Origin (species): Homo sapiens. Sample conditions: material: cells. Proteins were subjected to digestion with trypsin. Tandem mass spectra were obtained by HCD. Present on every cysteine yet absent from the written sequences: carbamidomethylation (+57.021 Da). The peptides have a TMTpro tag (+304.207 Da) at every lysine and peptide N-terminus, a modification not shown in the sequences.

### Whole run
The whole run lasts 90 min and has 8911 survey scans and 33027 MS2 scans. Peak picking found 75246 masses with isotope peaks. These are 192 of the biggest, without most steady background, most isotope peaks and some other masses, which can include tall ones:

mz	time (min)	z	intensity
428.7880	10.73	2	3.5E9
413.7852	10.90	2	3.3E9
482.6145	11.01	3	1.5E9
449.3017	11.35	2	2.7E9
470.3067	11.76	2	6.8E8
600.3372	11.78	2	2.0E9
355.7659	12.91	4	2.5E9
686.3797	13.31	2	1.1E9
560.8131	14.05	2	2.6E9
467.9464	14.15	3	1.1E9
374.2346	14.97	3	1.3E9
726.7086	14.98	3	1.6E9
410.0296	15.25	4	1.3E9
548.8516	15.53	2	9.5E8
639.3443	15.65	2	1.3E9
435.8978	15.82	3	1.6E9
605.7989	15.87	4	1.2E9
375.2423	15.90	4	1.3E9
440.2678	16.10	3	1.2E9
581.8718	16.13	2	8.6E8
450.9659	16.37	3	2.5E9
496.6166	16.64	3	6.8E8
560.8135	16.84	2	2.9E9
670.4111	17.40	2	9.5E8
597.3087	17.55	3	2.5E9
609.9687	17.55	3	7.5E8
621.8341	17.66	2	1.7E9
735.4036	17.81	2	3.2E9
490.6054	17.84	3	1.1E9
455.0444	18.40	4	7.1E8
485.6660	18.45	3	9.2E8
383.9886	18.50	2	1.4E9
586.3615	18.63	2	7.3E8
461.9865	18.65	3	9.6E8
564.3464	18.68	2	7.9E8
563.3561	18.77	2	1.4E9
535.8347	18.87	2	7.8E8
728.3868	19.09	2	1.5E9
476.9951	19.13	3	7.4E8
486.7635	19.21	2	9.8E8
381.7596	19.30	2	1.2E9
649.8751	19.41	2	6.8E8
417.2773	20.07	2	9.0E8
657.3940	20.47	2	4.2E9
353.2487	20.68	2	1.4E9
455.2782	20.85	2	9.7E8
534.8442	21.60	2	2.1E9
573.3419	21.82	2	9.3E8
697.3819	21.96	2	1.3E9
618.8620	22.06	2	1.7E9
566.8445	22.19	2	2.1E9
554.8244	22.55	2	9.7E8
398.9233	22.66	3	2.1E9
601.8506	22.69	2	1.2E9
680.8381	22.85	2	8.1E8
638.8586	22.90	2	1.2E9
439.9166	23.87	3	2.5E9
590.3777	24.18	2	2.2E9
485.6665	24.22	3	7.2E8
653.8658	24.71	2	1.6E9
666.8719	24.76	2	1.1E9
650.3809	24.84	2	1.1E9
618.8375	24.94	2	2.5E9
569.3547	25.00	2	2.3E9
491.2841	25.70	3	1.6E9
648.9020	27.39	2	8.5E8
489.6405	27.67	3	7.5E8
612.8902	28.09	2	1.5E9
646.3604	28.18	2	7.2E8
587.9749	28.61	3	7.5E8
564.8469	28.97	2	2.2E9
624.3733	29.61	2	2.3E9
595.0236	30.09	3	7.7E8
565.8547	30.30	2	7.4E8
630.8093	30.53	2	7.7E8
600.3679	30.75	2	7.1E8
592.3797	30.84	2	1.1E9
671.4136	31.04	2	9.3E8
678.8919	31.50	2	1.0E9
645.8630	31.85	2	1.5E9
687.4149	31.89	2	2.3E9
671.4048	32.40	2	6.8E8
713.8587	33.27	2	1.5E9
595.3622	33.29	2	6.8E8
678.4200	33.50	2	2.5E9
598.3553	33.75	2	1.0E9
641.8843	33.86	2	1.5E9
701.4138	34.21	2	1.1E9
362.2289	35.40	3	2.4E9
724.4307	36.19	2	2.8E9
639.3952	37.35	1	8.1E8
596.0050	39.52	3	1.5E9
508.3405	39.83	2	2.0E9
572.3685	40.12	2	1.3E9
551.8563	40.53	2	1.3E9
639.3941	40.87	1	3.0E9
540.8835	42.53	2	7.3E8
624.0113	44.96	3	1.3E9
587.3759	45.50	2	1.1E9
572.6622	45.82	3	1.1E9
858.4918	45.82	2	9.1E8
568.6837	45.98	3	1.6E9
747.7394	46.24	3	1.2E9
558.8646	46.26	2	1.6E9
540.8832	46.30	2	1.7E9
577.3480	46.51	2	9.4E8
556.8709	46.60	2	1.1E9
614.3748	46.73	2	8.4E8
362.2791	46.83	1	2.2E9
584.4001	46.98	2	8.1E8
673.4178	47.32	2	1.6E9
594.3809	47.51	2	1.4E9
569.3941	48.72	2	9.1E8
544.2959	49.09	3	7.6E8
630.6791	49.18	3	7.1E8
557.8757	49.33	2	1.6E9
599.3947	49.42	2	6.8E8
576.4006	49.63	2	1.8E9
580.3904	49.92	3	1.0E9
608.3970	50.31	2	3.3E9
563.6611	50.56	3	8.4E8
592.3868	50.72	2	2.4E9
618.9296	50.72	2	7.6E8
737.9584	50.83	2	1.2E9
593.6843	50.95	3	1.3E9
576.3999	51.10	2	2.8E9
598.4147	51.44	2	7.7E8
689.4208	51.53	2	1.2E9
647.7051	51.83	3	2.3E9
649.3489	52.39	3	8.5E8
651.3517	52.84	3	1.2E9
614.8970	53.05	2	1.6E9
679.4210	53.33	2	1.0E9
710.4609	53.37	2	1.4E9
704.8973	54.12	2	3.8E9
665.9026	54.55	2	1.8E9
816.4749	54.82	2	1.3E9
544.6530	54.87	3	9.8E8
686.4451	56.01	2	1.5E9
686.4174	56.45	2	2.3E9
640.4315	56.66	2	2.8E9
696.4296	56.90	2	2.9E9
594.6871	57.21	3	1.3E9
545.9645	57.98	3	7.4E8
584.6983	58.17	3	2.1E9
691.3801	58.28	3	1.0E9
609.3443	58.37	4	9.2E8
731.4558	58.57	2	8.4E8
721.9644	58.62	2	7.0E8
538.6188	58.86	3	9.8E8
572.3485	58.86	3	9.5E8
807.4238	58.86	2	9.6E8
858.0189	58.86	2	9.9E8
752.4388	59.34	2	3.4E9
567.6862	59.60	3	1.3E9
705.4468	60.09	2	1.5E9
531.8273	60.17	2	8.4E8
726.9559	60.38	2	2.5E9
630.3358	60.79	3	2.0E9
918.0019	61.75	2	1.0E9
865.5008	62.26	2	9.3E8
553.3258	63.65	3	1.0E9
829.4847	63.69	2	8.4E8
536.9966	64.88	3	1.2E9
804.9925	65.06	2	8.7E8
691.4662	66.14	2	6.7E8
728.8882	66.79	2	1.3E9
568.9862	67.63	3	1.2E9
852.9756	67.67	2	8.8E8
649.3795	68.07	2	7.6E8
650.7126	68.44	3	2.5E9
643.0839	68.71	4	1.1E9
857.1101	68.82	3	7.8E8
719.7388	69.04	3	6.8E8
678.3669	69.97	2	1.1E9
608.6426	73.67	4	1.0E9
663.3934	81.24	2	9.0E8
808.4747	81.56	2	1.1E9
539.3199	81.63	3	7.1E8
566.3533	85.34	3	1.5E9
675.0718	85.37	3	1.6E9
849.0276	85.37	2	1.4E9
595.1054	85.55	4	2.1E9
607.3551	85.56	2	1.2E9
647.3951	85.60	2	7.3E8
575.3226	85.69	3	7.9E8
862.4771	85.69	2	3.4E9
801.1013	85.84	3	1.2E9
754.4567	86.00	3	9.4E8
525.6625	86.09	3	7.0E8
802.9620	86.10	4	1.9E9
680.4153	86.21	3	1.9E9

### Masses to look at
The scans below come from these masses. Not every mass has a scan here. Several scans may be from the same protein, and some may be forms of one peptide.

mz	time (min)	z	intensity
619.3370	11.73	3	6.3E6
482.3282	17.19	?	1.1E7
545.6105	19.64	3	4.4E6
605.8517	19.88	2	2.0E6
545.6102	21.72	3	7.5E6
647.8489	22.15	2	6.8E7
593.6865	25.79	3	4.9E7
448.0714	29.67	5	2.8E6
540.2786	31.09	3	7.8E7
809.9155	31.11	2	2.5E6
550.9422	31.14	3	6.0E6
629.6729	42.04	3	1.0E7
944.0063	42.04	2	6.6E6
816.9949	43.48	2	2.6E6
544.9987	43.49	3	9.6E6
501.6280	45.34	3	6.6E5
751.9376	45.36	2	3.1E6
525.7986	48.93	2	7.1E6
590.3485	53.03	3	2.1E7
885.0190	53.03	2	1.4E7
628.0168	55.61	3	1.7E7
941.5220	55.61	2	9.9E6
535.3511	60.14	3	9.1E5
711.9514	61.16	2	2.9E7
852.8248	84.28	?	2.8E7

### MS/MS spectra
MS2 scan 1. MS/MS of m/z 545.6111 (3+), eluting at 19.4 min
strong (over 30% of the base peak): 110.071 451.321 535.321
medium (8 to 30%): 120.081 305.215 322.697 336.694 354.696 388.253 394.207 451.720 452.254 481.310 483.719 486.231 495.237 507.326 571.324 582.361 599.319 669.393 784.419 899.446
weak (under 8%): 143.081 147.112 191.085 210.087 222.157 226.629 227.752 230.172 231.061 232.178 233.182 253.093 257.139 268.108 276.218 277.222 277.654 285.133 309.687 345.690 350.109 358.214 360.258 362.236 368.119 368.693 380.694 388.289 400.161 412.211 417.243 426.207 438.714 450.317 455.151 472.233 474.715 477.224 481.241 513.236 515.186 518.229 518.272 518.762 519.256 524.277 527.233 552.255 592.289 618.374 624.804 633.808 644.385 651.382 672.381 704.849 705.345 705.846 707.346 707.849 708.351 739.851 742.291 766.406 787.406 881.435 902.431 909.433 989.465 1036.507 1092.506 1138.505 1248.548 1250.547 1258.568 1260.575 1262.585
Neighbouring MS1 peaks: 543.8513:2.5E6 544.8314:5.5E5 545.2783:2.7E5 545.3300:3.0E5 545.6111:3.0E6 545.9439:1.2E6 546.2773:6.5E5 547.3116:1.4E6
Top hit: M[Oxidation]FHDDSMK (confidence 99%)
Matched peaks:
110.071  imm(H)
120.081  imm(F)
231.061  internal DD
253.093  internal HD
257.139  internal FH-28
285.133  internal FH
305.215  tag ion
368.119  internal HDD
368.693  b3^2
400.161  internal FHD
426.207  b4^2
451.321  y1
452.254  b1
455.151  internal HDDS
474.715  b5-18^2
483.719  b5^2
515.186  internal FHDD
518.229  b6-18^2
518.762  y6^2
524.277  p-64^3
527.233  b6^2
535.321  b2-64
571.324  a2
582.361  y2
592.289  y7^2
599.319  b2
651.382  y3-18
669.393  y3
672.381  b3-64
766.406  y4-18
784.419  y4
787.406  b4-64
881.435  y5-18
899.446  y5
902.431  b5-64
989.465  b6-64
1036.507  y6

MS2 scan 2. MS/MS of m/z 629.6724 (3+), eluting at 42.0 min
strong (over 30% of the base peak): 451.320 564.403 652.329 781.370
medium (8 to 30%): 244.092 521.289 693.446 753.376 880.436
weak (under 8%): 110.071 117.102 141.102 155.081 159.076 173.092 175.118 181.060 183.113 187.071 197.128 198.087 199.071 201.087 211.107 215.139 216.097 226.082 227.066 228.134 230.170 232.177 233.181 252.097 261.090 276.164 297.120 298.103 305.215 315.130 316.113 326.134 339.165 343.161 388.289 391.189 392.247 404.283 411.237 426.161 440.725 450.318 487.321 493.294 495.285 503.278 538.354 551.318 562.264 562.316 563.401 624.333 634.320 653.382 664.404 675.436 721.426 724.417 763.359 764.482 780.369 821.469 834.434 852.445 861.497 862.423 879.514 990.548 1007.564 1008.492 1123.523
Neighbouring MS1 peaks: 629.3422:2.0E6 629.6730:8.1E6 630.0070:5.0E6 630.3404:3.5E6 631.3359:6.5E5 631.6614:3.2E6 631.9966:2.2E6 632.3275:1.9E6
Top hit: SEMEVQDAELK (confidence 99%)
Matched peaks:
159.076  internal DA-28
173.092  internal AE-28
187.071  internal DA
201.087  internal AE
216.097  internal QD-28
228.134  internal VQ
244.092  internal QD
261.090  internal EM
298.103  internal DAE-18
305.215  tag ion
315.130  internal QDA
316.113  internal DAE
343.161  internal VQD
392.247  b1
451.320  y1
493.294  a2
495.285  y6-18^2
503.278  b2-18
521.289  b2
564.403  y2
624.333  a3
634.320  b3-18
652.329  b3
675.436  y3-18
693.446  y3
753.376  a4
763.359  b4-18
764.482  y4
781.370  b4
852.445  a5
861.497  y5-18
862.423  b5-18
879.514  y5
880.436  b5
990.548  y6-17
1007.564  y6
1008.492  b6
1123.523  b7

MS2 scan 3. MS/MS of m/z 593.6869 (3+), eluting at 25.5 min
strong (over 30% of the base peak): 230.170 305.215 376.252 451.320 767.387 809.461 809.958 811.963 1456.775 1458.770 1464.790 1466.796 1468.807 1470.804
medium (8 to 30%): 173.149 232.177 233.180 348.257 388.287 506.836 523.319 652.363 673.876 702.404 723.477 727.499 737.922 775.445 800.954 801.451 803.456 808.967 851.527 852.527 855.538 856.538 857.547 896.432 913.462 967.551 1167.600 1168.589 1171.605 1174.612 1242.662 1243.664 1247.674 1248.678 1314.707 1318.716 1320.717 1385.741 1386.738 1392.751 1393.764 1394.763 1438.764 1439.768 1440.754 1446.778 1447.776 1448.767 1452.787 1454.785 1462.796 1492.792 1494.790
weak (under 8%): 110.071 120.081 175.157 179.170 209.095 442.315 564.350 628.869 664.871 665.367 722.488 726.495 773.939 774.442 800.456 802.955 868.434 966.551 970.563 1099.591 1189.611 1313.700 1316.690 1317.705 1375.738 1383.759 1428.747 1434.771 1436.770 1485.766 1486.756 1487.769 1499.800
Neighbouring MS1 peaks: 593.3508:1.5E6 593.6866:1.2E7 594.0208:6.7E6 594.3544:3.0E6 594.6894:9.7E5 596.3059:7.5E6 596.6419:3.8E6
Top hit: AFEDEKK (confidence 99%)
Matched peaks:
120.081  imm(F)
305.215  tag ion
348.257  a1
376.252  b1
442.315  y2^2
451.320  y1
506.836  y3^2
523.319  b2
564.350  y4^2
628.869  y5^2
652.363  b3
664.871  b6^2
665.367  b6^2 13C
702.404  y6^2
767.387  b4
868.434  a5
896.432  b5

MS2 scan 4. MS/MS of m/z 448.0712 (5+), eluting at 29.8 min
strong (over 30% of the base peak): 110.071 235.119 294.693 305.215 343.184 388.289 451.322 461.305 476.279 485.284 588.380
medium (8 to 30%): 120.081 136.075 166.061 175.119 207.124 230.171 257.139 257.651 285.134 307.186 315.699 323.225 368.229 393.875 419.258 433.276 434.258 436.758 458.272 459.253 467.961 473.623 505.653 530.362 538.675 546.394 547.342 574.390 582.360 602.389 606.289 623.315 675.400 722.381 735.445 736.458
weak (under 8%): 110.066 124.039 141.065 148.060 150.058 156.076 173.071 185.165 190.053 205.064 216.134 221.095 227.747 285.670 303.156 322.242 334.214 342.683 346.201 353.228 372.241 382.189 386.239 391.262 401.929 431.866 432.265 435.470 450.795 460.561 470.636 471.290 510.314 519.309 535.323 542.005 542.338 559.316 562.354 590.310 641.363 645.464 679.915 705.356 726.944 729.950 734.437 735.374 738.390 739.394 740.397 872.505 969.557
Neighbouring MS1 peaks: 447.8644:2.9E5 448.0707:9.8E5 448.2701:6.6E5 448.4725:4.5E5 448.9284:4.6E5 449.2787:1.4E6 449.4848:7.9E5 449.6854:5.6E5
Top hit: NGM[Oxidation]VLKPHFHK (confidence 99%)
Matched peaks:
110.071  imm(H)
120.081  imm(F)
205.064  internal GM[Oxidation]
207.124  internal PH-28
235.119  internal PH
257.139  internal HF-28
285.134  internal HF
294.693  y2^2
305.215  tag ion
368.229  y3^2
382.189  internal PHF
391.262  a1
419.258  b1
436.758  y4^2
451.322  y1
458.272  b2-18
459.253  b2-17
467.961  y6^3
476.279  b2
485.284  y5^2
505.653  y7^3
530.362  internal KP
538.675  y8^3
546.394  internal LK
559.316  b3-64
588.380  y2
606.289  b3-17
623.315  b3
645.464  internal VLK
705.356  b4-17
722.381  b4
735.445  y3
872.505  y4
969.557  y5

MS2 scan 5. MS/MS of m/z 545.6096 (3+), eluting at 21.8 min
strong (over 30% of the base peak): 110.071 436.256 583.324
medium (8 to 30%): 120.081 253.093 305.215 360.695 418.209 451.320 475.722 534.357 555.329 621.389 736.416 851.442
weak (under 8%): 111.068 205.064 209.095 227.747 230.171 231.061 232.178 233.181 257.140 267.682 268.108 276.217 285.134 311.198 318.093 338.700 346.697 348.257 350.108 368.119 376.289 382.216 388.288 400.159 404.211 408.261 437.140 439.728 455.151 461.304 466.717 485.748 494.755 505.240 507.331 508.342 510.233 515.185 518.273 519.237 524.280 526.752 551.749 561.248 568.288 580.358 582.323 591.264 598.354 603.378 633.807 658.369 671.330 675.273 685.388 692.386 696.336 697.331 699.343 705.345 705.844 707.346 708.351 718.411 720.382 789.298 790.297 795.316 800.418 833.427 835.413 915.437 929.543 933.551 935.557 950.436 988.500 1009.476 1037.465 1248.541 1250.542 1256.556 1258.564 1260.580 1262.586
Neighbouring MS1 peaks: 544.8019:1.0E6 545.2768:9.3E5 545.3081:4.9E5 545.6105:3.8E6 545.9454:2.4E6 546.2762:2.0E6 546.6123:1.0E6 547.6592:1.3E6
Top hit: MFHDDSM[Oxidation]K (confidence 99%)
Matched peaks:
110.071  imm(H)
120.081  imm(F)
231.061  internal DD
253.093  internal HD
257.140  internal FH-28
285.134  internal FH
305.215  tag ion
318.093  internal DDS
360.695  b3^2
368.119  internal HDD
400.159  internal FHD
408.261  a1
418.209  b4^2
436.256  b1
451.320  y1
455.151  internal HDDS
466.717  b5-18^2
475.722  b5^2
494.755  y6-64^2
510.233  b6-18^2
515.185  internal FHDD
519.237  b6^2
524.280  p-64^3
526.752  y6^2
534.357  y2-64
555.329  a2
583.324  b2
598.354  y2
621.389  y3-64
685.388  y3
692.386  a3
720.382  b3
736.416  y4-64
800.418  y4
835.413  b4
851.442  y5-64
915.437  y5
950.436  b5
988.500  y6-64
1009.476  a6
1037.465  b6

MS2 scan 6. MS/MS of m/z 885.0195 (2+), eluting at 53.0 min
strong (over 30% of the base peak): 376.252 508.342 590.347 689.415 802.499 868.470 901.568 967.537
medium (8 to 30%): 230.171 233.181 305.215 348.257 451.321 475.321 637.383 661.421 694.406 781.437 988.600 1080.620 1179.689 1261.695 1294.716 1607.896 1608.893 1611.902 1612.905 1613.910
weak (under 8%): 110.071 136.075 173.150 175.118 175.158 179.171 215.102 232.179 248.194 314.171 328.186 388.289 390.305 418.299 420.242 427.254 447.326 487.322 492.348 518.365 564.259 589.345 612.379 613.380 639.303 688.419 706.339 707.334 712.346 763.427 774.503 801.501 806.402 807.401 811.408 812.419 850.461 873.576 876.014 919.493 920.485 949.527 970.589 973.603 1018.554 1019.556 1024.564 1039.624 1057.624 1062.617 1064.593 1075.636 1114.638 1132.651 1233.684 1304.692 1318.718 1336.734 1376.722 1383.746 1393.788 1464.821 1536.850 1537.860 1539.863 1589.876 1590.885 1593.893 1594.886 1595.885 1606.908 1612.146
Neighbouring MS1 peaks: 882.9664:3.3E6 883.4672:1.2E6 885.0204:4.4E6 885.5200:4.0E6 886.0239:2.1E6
Top hit: AVDVLVSSGEGK (confidence 99%)
Matched peaks:
215.102  internal VD
305.215  tag ion
314.171  internal VDV
328.186  internal DVL
348.257  a1
376.252  b1
427.254  internal VDVL
447.326  a2
451.321  y1
475.321  b2
508.342  y2
590.347  b3
637.383  y3
661.421  a4
689.415  b4
694.406  y4
763.427  y5-18
774.503  a5
781.437  y5
802.499  b5
850.461  y6-18
868.470  y6
873.576  a6
876.014  p-18^2
901.568  b6
949.527  y7-18
967.537  y7
970.589  b7-18
988.600  b7
1057.624  b8-18
1062.617  y8-18
1075.636  b8
1080.620  y8
1114.638  b9-18
1132.651  b9
1179.689  y9
1261.695  b10
1294.716  y10
1318.718  b11
1393.788  y11

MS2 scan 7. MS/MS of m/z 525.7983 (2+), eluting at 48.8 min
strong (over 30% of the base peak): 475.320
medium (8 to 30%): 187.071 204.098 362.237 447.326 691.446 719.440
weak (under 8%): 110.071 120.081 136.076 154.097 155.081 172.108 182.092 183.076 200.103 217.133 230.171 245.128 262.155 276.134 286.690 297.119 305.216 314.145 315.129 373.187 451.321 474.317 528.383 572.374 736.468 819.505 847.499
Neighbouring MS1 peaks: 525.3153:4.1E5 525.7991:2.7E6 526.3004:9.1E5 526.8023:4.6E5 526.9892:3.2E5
Top hit: unassigned

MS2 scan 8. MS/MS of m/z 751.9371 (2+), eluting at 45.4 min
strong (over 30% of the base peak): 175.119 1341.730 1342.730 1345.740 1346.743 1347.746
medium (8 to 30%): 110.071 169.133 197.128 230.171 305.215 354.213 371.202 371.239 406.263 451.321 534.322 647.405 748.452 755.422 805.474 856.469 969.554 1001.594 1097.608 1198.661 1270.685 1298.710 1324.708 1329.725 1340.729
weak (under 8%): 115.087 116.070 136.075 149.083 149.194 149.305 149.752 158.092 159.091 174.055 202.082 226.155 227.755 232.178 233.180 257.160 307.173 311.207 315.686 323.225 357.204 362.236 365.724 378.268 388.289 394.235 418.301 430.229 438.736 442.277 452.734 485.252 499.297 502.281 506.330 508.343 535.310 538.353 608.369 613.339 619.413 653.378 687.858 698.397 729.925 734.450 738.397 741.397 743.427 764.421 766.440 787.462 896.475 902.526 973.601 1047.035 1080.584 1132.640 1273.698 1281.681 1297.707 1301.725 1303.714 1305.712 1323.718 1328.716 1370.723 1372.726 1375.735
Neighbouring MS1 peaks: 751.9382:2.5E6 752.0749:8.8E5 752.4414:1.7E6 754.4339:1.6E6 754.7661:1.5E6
Top hit: TQLTGPVMPVR (confidence 99%)
Matched peaks:
158.092  y1-17
175.119  y1
257.160  y2-17
305.215  tag ion
354.213  y3-17
371.239  y3
378.268  a1
406.263  b1
485.252  y4-17
502.281  y4
506.330  a2
534.322  b2
619.413  a3
647.405  b3
698.397  y6
738.397  y7-17
743.427  p-17^2
748.452  b4
755.422  y7
787.462  b5-18
805.474  b5
856.469  y8
902.526  b6
969.554  y9
973.601  a7
1001.594  b7
1080.584  y10-17
1097.608  y10
1132.640  b8

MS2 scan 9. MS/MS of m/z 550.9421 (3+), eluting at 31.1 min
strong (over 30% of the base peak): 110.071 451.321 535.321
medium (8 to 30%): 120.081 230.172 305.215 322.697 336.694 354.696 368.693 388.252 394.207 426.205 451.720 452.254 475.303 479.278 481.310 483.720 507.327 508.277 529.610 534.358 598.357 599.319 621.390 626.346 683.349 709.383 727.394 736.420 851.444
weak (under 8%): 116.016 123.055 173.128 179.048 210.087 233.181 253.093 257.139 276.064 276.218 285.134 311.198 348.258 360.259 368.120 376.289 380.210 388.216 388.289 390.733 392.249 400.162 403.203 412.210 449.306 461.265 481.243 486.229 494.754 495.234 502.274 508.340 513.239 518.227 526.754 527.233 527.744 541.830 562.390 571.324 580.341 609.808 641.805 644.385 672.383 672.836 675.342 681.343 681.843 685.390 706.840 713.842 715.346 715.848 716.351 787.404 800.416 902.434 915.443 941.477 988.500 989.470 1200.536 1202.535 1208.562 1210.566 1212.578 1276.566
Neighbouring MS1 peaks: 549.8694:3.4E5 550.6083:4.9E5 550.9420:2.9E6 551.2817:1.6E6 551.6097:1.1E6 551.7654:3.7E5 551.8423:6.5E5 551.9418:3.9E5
Relative to scan 1, this peptide measures about 15.99 Da heavier. Shared peaks include that scan's b1, b2, b3^2, b4^2, b5^2, b6^2 and y1. Shifted by that mass, divided by the ion's charge: scan 1's y2 to 598.357, y3 to 685.390, y4 to 800.416, y5 to 915.443, y6^2 to 526.754.
Top hit: M[Oxidation]FHDDSM[Oxidation]K (confidence 99%)
Matched peaks:
110.071  imm(H)
120.081  imm(F)
305.215  tag ion
368.120  internal HDD
368.693  b3^2
400.162  internal FHD
426.205  b4^2
451.321  y1
452.254  b1
483.720  b5^2
494.754  y6-64^2
518.227  b6-18^2
526.754  y6^2
527.233  b6^2
529.610  p-64^3
534.358  y2-64
535.321  b2-64
571.324  a2
580.341  y2-18
598.357  y2
599.319  b2
621.390  y3-64
672.383  b3-64
685.390  y3
736.420  y4-64
787.404  b4-64
800.416  y4
851.444  y5-64
902.434  b5-64
915.443  y5
988.500  y6-64
989.470  b6-64

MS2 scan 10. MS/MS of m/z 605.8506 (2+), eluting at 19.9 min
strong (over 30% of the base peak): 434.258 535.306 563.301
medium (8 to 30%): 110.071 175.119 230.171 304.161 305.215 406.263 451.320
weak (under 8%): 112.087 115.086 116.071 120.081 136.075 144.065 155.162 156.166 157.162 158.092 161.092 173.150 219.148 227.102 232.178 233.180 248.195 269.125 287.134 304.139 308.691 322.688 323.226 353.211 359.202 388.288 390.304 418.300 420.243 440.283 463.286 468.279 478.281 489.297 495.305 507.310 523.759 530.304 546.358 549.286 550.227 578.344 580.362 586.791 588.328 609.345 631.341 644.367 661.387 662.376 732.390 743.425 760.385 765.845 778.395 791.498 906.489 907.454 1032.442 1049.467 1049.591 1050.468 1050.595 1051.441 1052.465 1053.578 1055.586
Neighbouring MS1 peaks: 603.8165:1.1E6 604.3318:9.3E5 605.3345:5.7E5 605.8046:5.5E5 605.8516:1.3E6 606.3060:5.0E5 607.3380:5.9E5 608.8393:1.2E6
Top hit: unidentified

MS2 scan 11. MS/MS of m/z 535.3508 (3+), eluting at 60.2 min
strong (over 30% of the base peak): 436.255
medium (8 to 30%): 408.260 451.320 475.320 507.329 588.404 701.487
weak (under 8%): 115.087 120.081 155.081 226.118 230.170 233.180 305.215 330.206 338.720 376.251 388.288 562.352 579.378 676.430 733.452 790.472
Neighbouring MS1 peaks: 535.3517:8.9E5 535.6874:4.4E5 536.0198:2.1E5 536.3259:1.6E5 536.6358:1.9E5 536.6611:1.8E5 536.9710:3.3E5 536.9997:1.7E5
Top hit: AVILIGGPQK (confidence 99%)
Matched peaks:
305.215  tag ion
330.206  y3-17^2
338.720  y3^2
376.251  b1
451.320  y1
475.320  b2
562.352  y2-17
579.378  y2
588.404  b3
676.430  y3
701.487  b4
733.452  y4
790.472  y5

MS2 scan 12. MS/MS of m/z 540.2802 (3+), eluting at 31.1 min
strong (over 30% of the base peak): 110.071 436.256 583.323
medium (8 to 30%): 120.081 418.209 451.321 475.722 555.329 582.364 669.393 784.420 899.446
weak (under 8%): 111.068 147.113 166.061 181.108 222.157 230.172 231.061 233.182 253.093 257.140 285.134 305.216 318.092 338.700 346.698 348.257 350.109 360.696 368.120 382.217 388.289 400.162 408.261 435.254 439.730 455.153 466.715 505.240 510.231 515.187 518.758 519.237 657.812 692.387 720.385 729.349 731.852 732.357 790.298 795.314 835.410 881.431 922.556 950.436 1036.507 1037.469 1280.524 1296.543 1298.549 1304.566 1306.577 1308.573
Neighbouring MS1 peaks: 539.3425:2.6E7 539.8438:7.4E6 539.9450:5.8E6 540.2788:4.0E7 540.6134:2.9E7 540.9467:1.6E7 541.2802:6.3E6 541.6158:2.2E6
Against scan 5, the neutral mass is about 15.99 Da lighter. Recurring here: scan 5's b3^2, b4, b4^2, b5, b5^2, b6, b6^2 and y1. Moved by the same mass, divided by the ion's charge: scan 5's y2 to 582.364, y3 to 669.393, y4 to 784.420, y5 to 899.446, y6^2 to 518.758.
Top hit: MFHDDSMK (confidence 99%)
Matched peaks:
110.071  imm(H)
120.081  imm(F)
231.061  internal DD
253.093  internal HD
257.140  internal FH-28
285.134  internal FH
305.216  tag ion
318.092  internal DDS
360.696  b3^2
368.120  internal HDD
400.162  internal FHD
408.261  a1
418.209  b4^2
436.256  b1
451.321  y1
455.153  internal HDDS
466.715  b5-18^2
475.722  b5^2
510.231  b6-18^2
515.187  internal FHDD
518.758  y6^2
519.237  b6^2
555.329  a2
582.364  y2
583.323  b2
669.393  y3
692.387  a3
720.385  b3
784.420  y4
835.410  b4
881.431  y5-18
899.446  y5
950.436  b5
1036.507  y6
1037.469  b6

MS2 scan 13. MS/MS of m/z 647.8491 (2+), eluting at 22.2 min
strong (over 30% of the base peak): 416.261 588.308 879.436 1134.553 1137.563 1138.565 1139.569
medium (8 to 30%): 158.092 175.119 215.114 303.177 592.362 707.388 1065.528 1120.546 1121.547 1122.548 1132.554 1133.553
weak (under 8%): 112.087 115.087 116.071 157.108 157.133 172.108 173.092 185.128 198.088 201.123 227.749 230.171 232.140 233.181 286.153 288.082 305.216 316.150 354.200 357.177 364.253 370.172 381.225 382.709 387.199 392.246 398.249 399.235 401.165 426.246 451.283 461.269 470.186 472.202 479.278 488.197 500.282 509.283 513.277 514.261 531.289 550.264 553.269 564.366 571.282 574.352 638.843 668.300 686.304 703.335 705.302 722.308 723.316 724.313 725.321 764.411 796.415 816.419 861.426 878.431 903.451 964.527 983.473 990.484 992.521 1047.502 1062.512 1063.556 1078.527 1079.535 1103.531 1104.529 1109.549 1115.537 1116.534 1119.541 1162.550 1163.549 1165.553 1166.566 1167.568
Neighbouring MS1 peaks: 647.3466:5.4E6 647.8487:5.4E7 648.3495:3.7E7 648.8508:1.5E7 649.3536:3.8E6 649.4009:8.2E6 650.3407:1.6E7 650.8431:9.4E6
Top hit: SSLDGDLAGR (confidence 99%)
Matched peaks:
112.087  imm(R-17)
157.108  y1-18
157.133  internal LA-28
158.092  y1-17
175.119  y1
185.128  internal LA
201.123  internal SL
215.114  y2-17
232.140  y2
286.153  y3-17
288.082  internal DGD
303.177  y3
305.216  tag ion
316.150  internal SLD
357.177  internal GDLA
364.253  a1
392.246  b1
398.249  y4-18
399.235  y4-17
401.165  internal LDGD
416.261  y4
451.283  a2
461.269  b2-18
479.278  b2
513.277  y5-18
514.261  y5-17
531.289  y5
564.366  a3
571.282  y6-17
574.352  b3-18
588.308  y6
592.362  b3
638.843  p-18^2
686.304  y7-17
703.335  y7
707.388  b4
764.411  b5
816.419  y8
861.426  b6-18
879.436  b6
903.451  y9
964.527  a7
992.521  b7
1063.556  b8

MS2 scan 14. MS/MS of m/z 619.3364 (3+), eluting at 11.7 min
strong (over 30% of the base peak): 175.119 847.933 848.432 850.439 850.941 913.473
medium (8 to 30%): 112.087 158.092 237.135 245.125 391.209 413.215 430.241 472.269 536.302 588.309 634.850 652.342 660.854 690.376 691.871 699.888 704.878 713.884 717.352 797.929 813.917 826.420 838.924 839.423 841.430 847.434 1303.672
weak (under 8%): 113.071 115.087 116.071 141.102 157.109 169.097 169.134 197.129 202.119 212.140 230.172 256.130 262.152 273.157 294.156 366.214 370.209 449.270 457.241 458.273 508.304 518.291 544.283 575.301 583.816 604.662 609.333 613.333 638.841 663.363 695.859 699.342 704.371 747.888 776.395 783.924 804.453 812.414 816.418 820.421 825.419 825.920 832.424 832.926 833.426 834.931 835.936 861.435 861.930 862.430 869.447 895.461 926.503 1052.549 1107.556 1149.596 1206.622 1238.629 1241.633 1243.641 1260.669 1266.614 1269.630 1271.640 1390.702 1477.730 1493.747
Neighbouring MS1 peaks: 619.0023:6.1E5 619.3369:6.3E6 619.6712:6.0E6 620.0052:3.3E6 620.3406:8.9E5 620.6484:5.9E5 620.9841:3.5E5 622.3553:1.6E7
Top hit: GSSPGPRPVEGTPASR (confidence 99%)
Matched peaks:
112.087  imm(R-17)
141.102  internal PA-28
157.109  y1-18
158.092  y1-17
169.097  internal PA
169.134  internal PV-28
175.119  y1
197.129  internal PV
245.125  y2-17
256.130  internal GTP
262.152  y2
413.215  y4-17
430.241  y4
449.270  b2
457.241  y9^2
472.269  b7^2
508.304  a3
518.291  b3-18
536.302  b3
575.301  y11-17^2
583.816  y11^2
588.309  y6
613.333  p-18^3
634.850  b10^2
652.342  y13-17^2
660.854  y13^2
663.363  b11^2
690.376  b5
695.859  y14-17^2
699.342  y7-18
704.371  y14^2
704.878  b12-18^2
713.884  b12^2
717.352  y7
747.888  y15^2
797.929  b14^2
816.418  y8
832.926  b15-17^2
833.426  b15-17^2 13C
895.461  y9-18
913.473  y9
926.503  b7-17
1052.549  y10-17
1149.596  y11-17
1206.622  y12-17
1303.672  y13-17
1390.702  y14-17
1477.730  y15-17

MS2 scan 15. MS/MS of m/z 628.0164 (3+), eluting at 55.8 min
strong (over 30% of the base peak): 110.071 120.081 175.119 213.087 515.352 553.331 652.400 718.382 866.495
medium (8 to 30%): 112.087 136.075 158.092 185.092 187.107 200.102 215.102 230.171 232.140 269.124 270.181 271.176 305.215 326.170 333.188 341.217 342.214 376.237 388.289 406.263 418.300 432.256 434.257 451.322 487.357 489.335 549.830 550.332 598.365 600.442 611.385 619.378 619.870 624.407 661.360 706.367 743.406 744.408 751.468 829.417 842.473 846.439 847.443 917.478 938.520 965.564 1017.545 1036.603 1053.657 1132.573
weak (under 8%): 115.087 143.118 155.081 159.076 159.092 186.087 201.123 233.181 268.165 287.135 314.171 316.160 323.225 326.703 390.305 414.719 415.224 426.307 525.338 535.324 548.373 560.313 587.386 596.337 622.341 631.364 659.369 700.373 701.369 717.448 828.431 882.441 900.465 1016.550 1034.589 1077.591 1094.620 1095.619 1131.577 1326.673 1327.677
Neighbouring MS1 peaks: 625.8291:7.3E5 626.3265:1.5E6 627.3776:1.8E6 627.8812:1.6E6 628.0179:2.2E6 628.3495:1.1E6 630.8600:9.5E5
Top hit: TFVVDVAQGTQVTGR (confidence 99%)
Matched peaks:
112.087  imm(R-17)
120.081  imm(F)
158.092  y1-17
159.076  internal GT
175.119  y1
186.087  internal QG
187.107  internal VD-28
200.102  internal AQ
201.123  internal VT
215.102  internal VD
232.140  y2
269.124  internal QGT-18
287.135  internal QGT
305.215  tag ion
314.171  internal VVD
316.160  y3-17
333.188  y3
406.263  b1
414.719  y8-18^2
432.256  y4
525.338  a2
535.324  b2-18
553.331  b2
560.313  y5
622.341  p-17^3
624.407  a3
652.400  b3
661.360  y6
700.373  y7-18
718.382  y7
751.468  b4
828.431  y8-18
829.417  y8-17
846.439  y8
847.443  y8 13C
866.495  b5
917.478  y9
965.564  b6
1016.550  y10
1036.603  b7
1131.577  y11
1132.573  y11 13C

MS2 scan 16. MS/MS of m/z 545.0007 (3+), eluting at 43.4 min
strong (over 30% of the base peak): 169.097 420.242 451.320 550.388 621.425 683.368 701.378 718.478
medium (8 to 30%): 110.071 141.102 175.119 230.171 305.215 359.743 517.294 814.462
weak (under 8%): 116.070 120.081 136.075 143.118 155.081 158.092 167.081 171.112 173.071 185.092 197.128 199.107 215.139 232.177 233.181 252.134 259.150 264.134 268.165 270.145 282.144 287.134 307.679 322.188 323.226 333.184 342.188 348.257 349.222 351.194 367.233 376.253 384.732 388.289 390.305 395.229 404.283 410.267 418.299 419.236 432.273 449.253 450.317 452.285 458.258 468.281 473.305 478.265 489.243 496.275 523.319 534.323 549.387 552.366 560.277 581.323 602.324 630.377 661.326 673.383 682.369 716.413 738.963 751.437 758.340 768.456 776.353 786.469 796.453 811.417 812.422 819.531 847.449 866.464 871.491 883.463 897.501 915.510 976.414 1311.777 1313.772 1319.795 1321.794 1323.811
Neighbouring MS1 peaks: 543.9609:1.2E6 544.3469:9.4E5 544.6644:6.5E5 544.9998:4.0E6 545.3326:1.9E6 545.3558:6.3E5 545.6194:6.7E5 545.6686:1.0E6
Top hit: DPPSITPAVK (confidence 99%)
Matched peaks:
141.102  internal PA-28
143.118  internal AV-28
167.081  internal PS-18
169.097  internal PA
171.112  internal AV
185.092  internal PS
197.128  internal IT-18
199.107  internal TP
215.139  internal IT
252.134  internal TPA-18
264.134  internal PPS-18
268.165  internal PAV
270.145  internal TPA
282.144  internal PPS
305.215  tag ion
359.743  y4^2
395.229  internal PPSI
410.267  y5^2
420.242  b1
451.320  y1
496.275  internal PPSIT
517.294  b2
550.388  y2
621.425  y3
673.383  a4
683.368  b4-18
701.378  b4
718.478  y4
786.469  a5
796.453  b5-18
814.462  b5
819.531  y5
897.501  b6-18
915.510  b6

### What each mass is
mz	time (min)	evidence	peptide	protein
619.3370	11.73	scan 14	GSSPGPRPVEGTPASR	CHAF1B
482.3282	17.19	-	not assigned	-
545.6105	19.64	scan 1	M[Oxidation]FHDDSMK	CHAF1B
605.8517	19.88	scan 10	not assigned	-
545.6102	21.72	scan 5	MFHDDSM[Oxidation]K	CHAF1B
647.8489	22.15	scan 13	SSLDGDLAGR	CKB
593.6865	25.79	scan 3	AFEDEKK	PA2G4
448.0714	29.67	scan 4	NGM[Oxidation]VLKPHFHK	RPL13
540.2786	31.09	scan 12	MFHDDSMK	CHAF1B
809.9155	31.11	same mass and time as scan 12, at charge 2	MFHDDSMK	CHAF1B
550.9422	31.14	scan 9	M[Oxidation]FHDDSM[Oxidation]K	CHAF1B
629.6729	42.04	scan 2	SEMEVQDAELK	PA2G4
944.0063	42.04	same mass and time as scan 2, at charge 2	SEMEVQDAELK	PA2G4
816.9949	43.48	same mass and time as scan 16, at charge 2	DPPSITPAVK	CHAF1B
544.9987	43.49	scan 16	DPPSITPAVK	CHAF1B
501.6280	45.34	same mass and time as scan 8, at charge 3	TQLTGPVMPVR	RPL13
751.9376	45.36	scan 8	TQLTGPVMPVR	RPL13
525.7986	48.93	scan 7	not assigned	-
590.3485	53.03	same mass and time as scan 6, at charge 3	AVDVLVSSGEGK	PA2G4
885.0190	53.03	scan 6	AVDVLVSSGEGK	PA2G4
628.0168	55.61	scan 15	TFVVDVAQGTQVTGR	PA2G4
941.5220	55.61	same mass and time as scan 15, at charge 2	TFVVDVAQGTQVTGR	PA2G4
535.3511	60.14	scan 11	AVILIGGPQK	GMPPA
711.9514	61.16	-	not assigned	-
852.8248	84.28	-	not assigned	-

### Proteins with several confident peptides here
- Scans 1, 5, 9, 12, 14 and 16: 3 peptides of Chromatin assembly factor 1 subunit B (CHAF1B, Q13112). These scans cover residues 227-234, 408-423 and 448-457 of its 559 residues.
- Scans 2, 3, 6 and 15: 4 peptides of Proliferation-associated protein 2G4 (PA2G4, Q9UQ80). These scans cover residues 124-138, 225-236, 282-288 and 345-355 of its 394 residues.
- Scans 4 and 8: 2 peptides of Large ribosomal subunit protein eL13 (RPL13, P26373). These scans cover residues 6-16 and 148-158 of its 211 residues.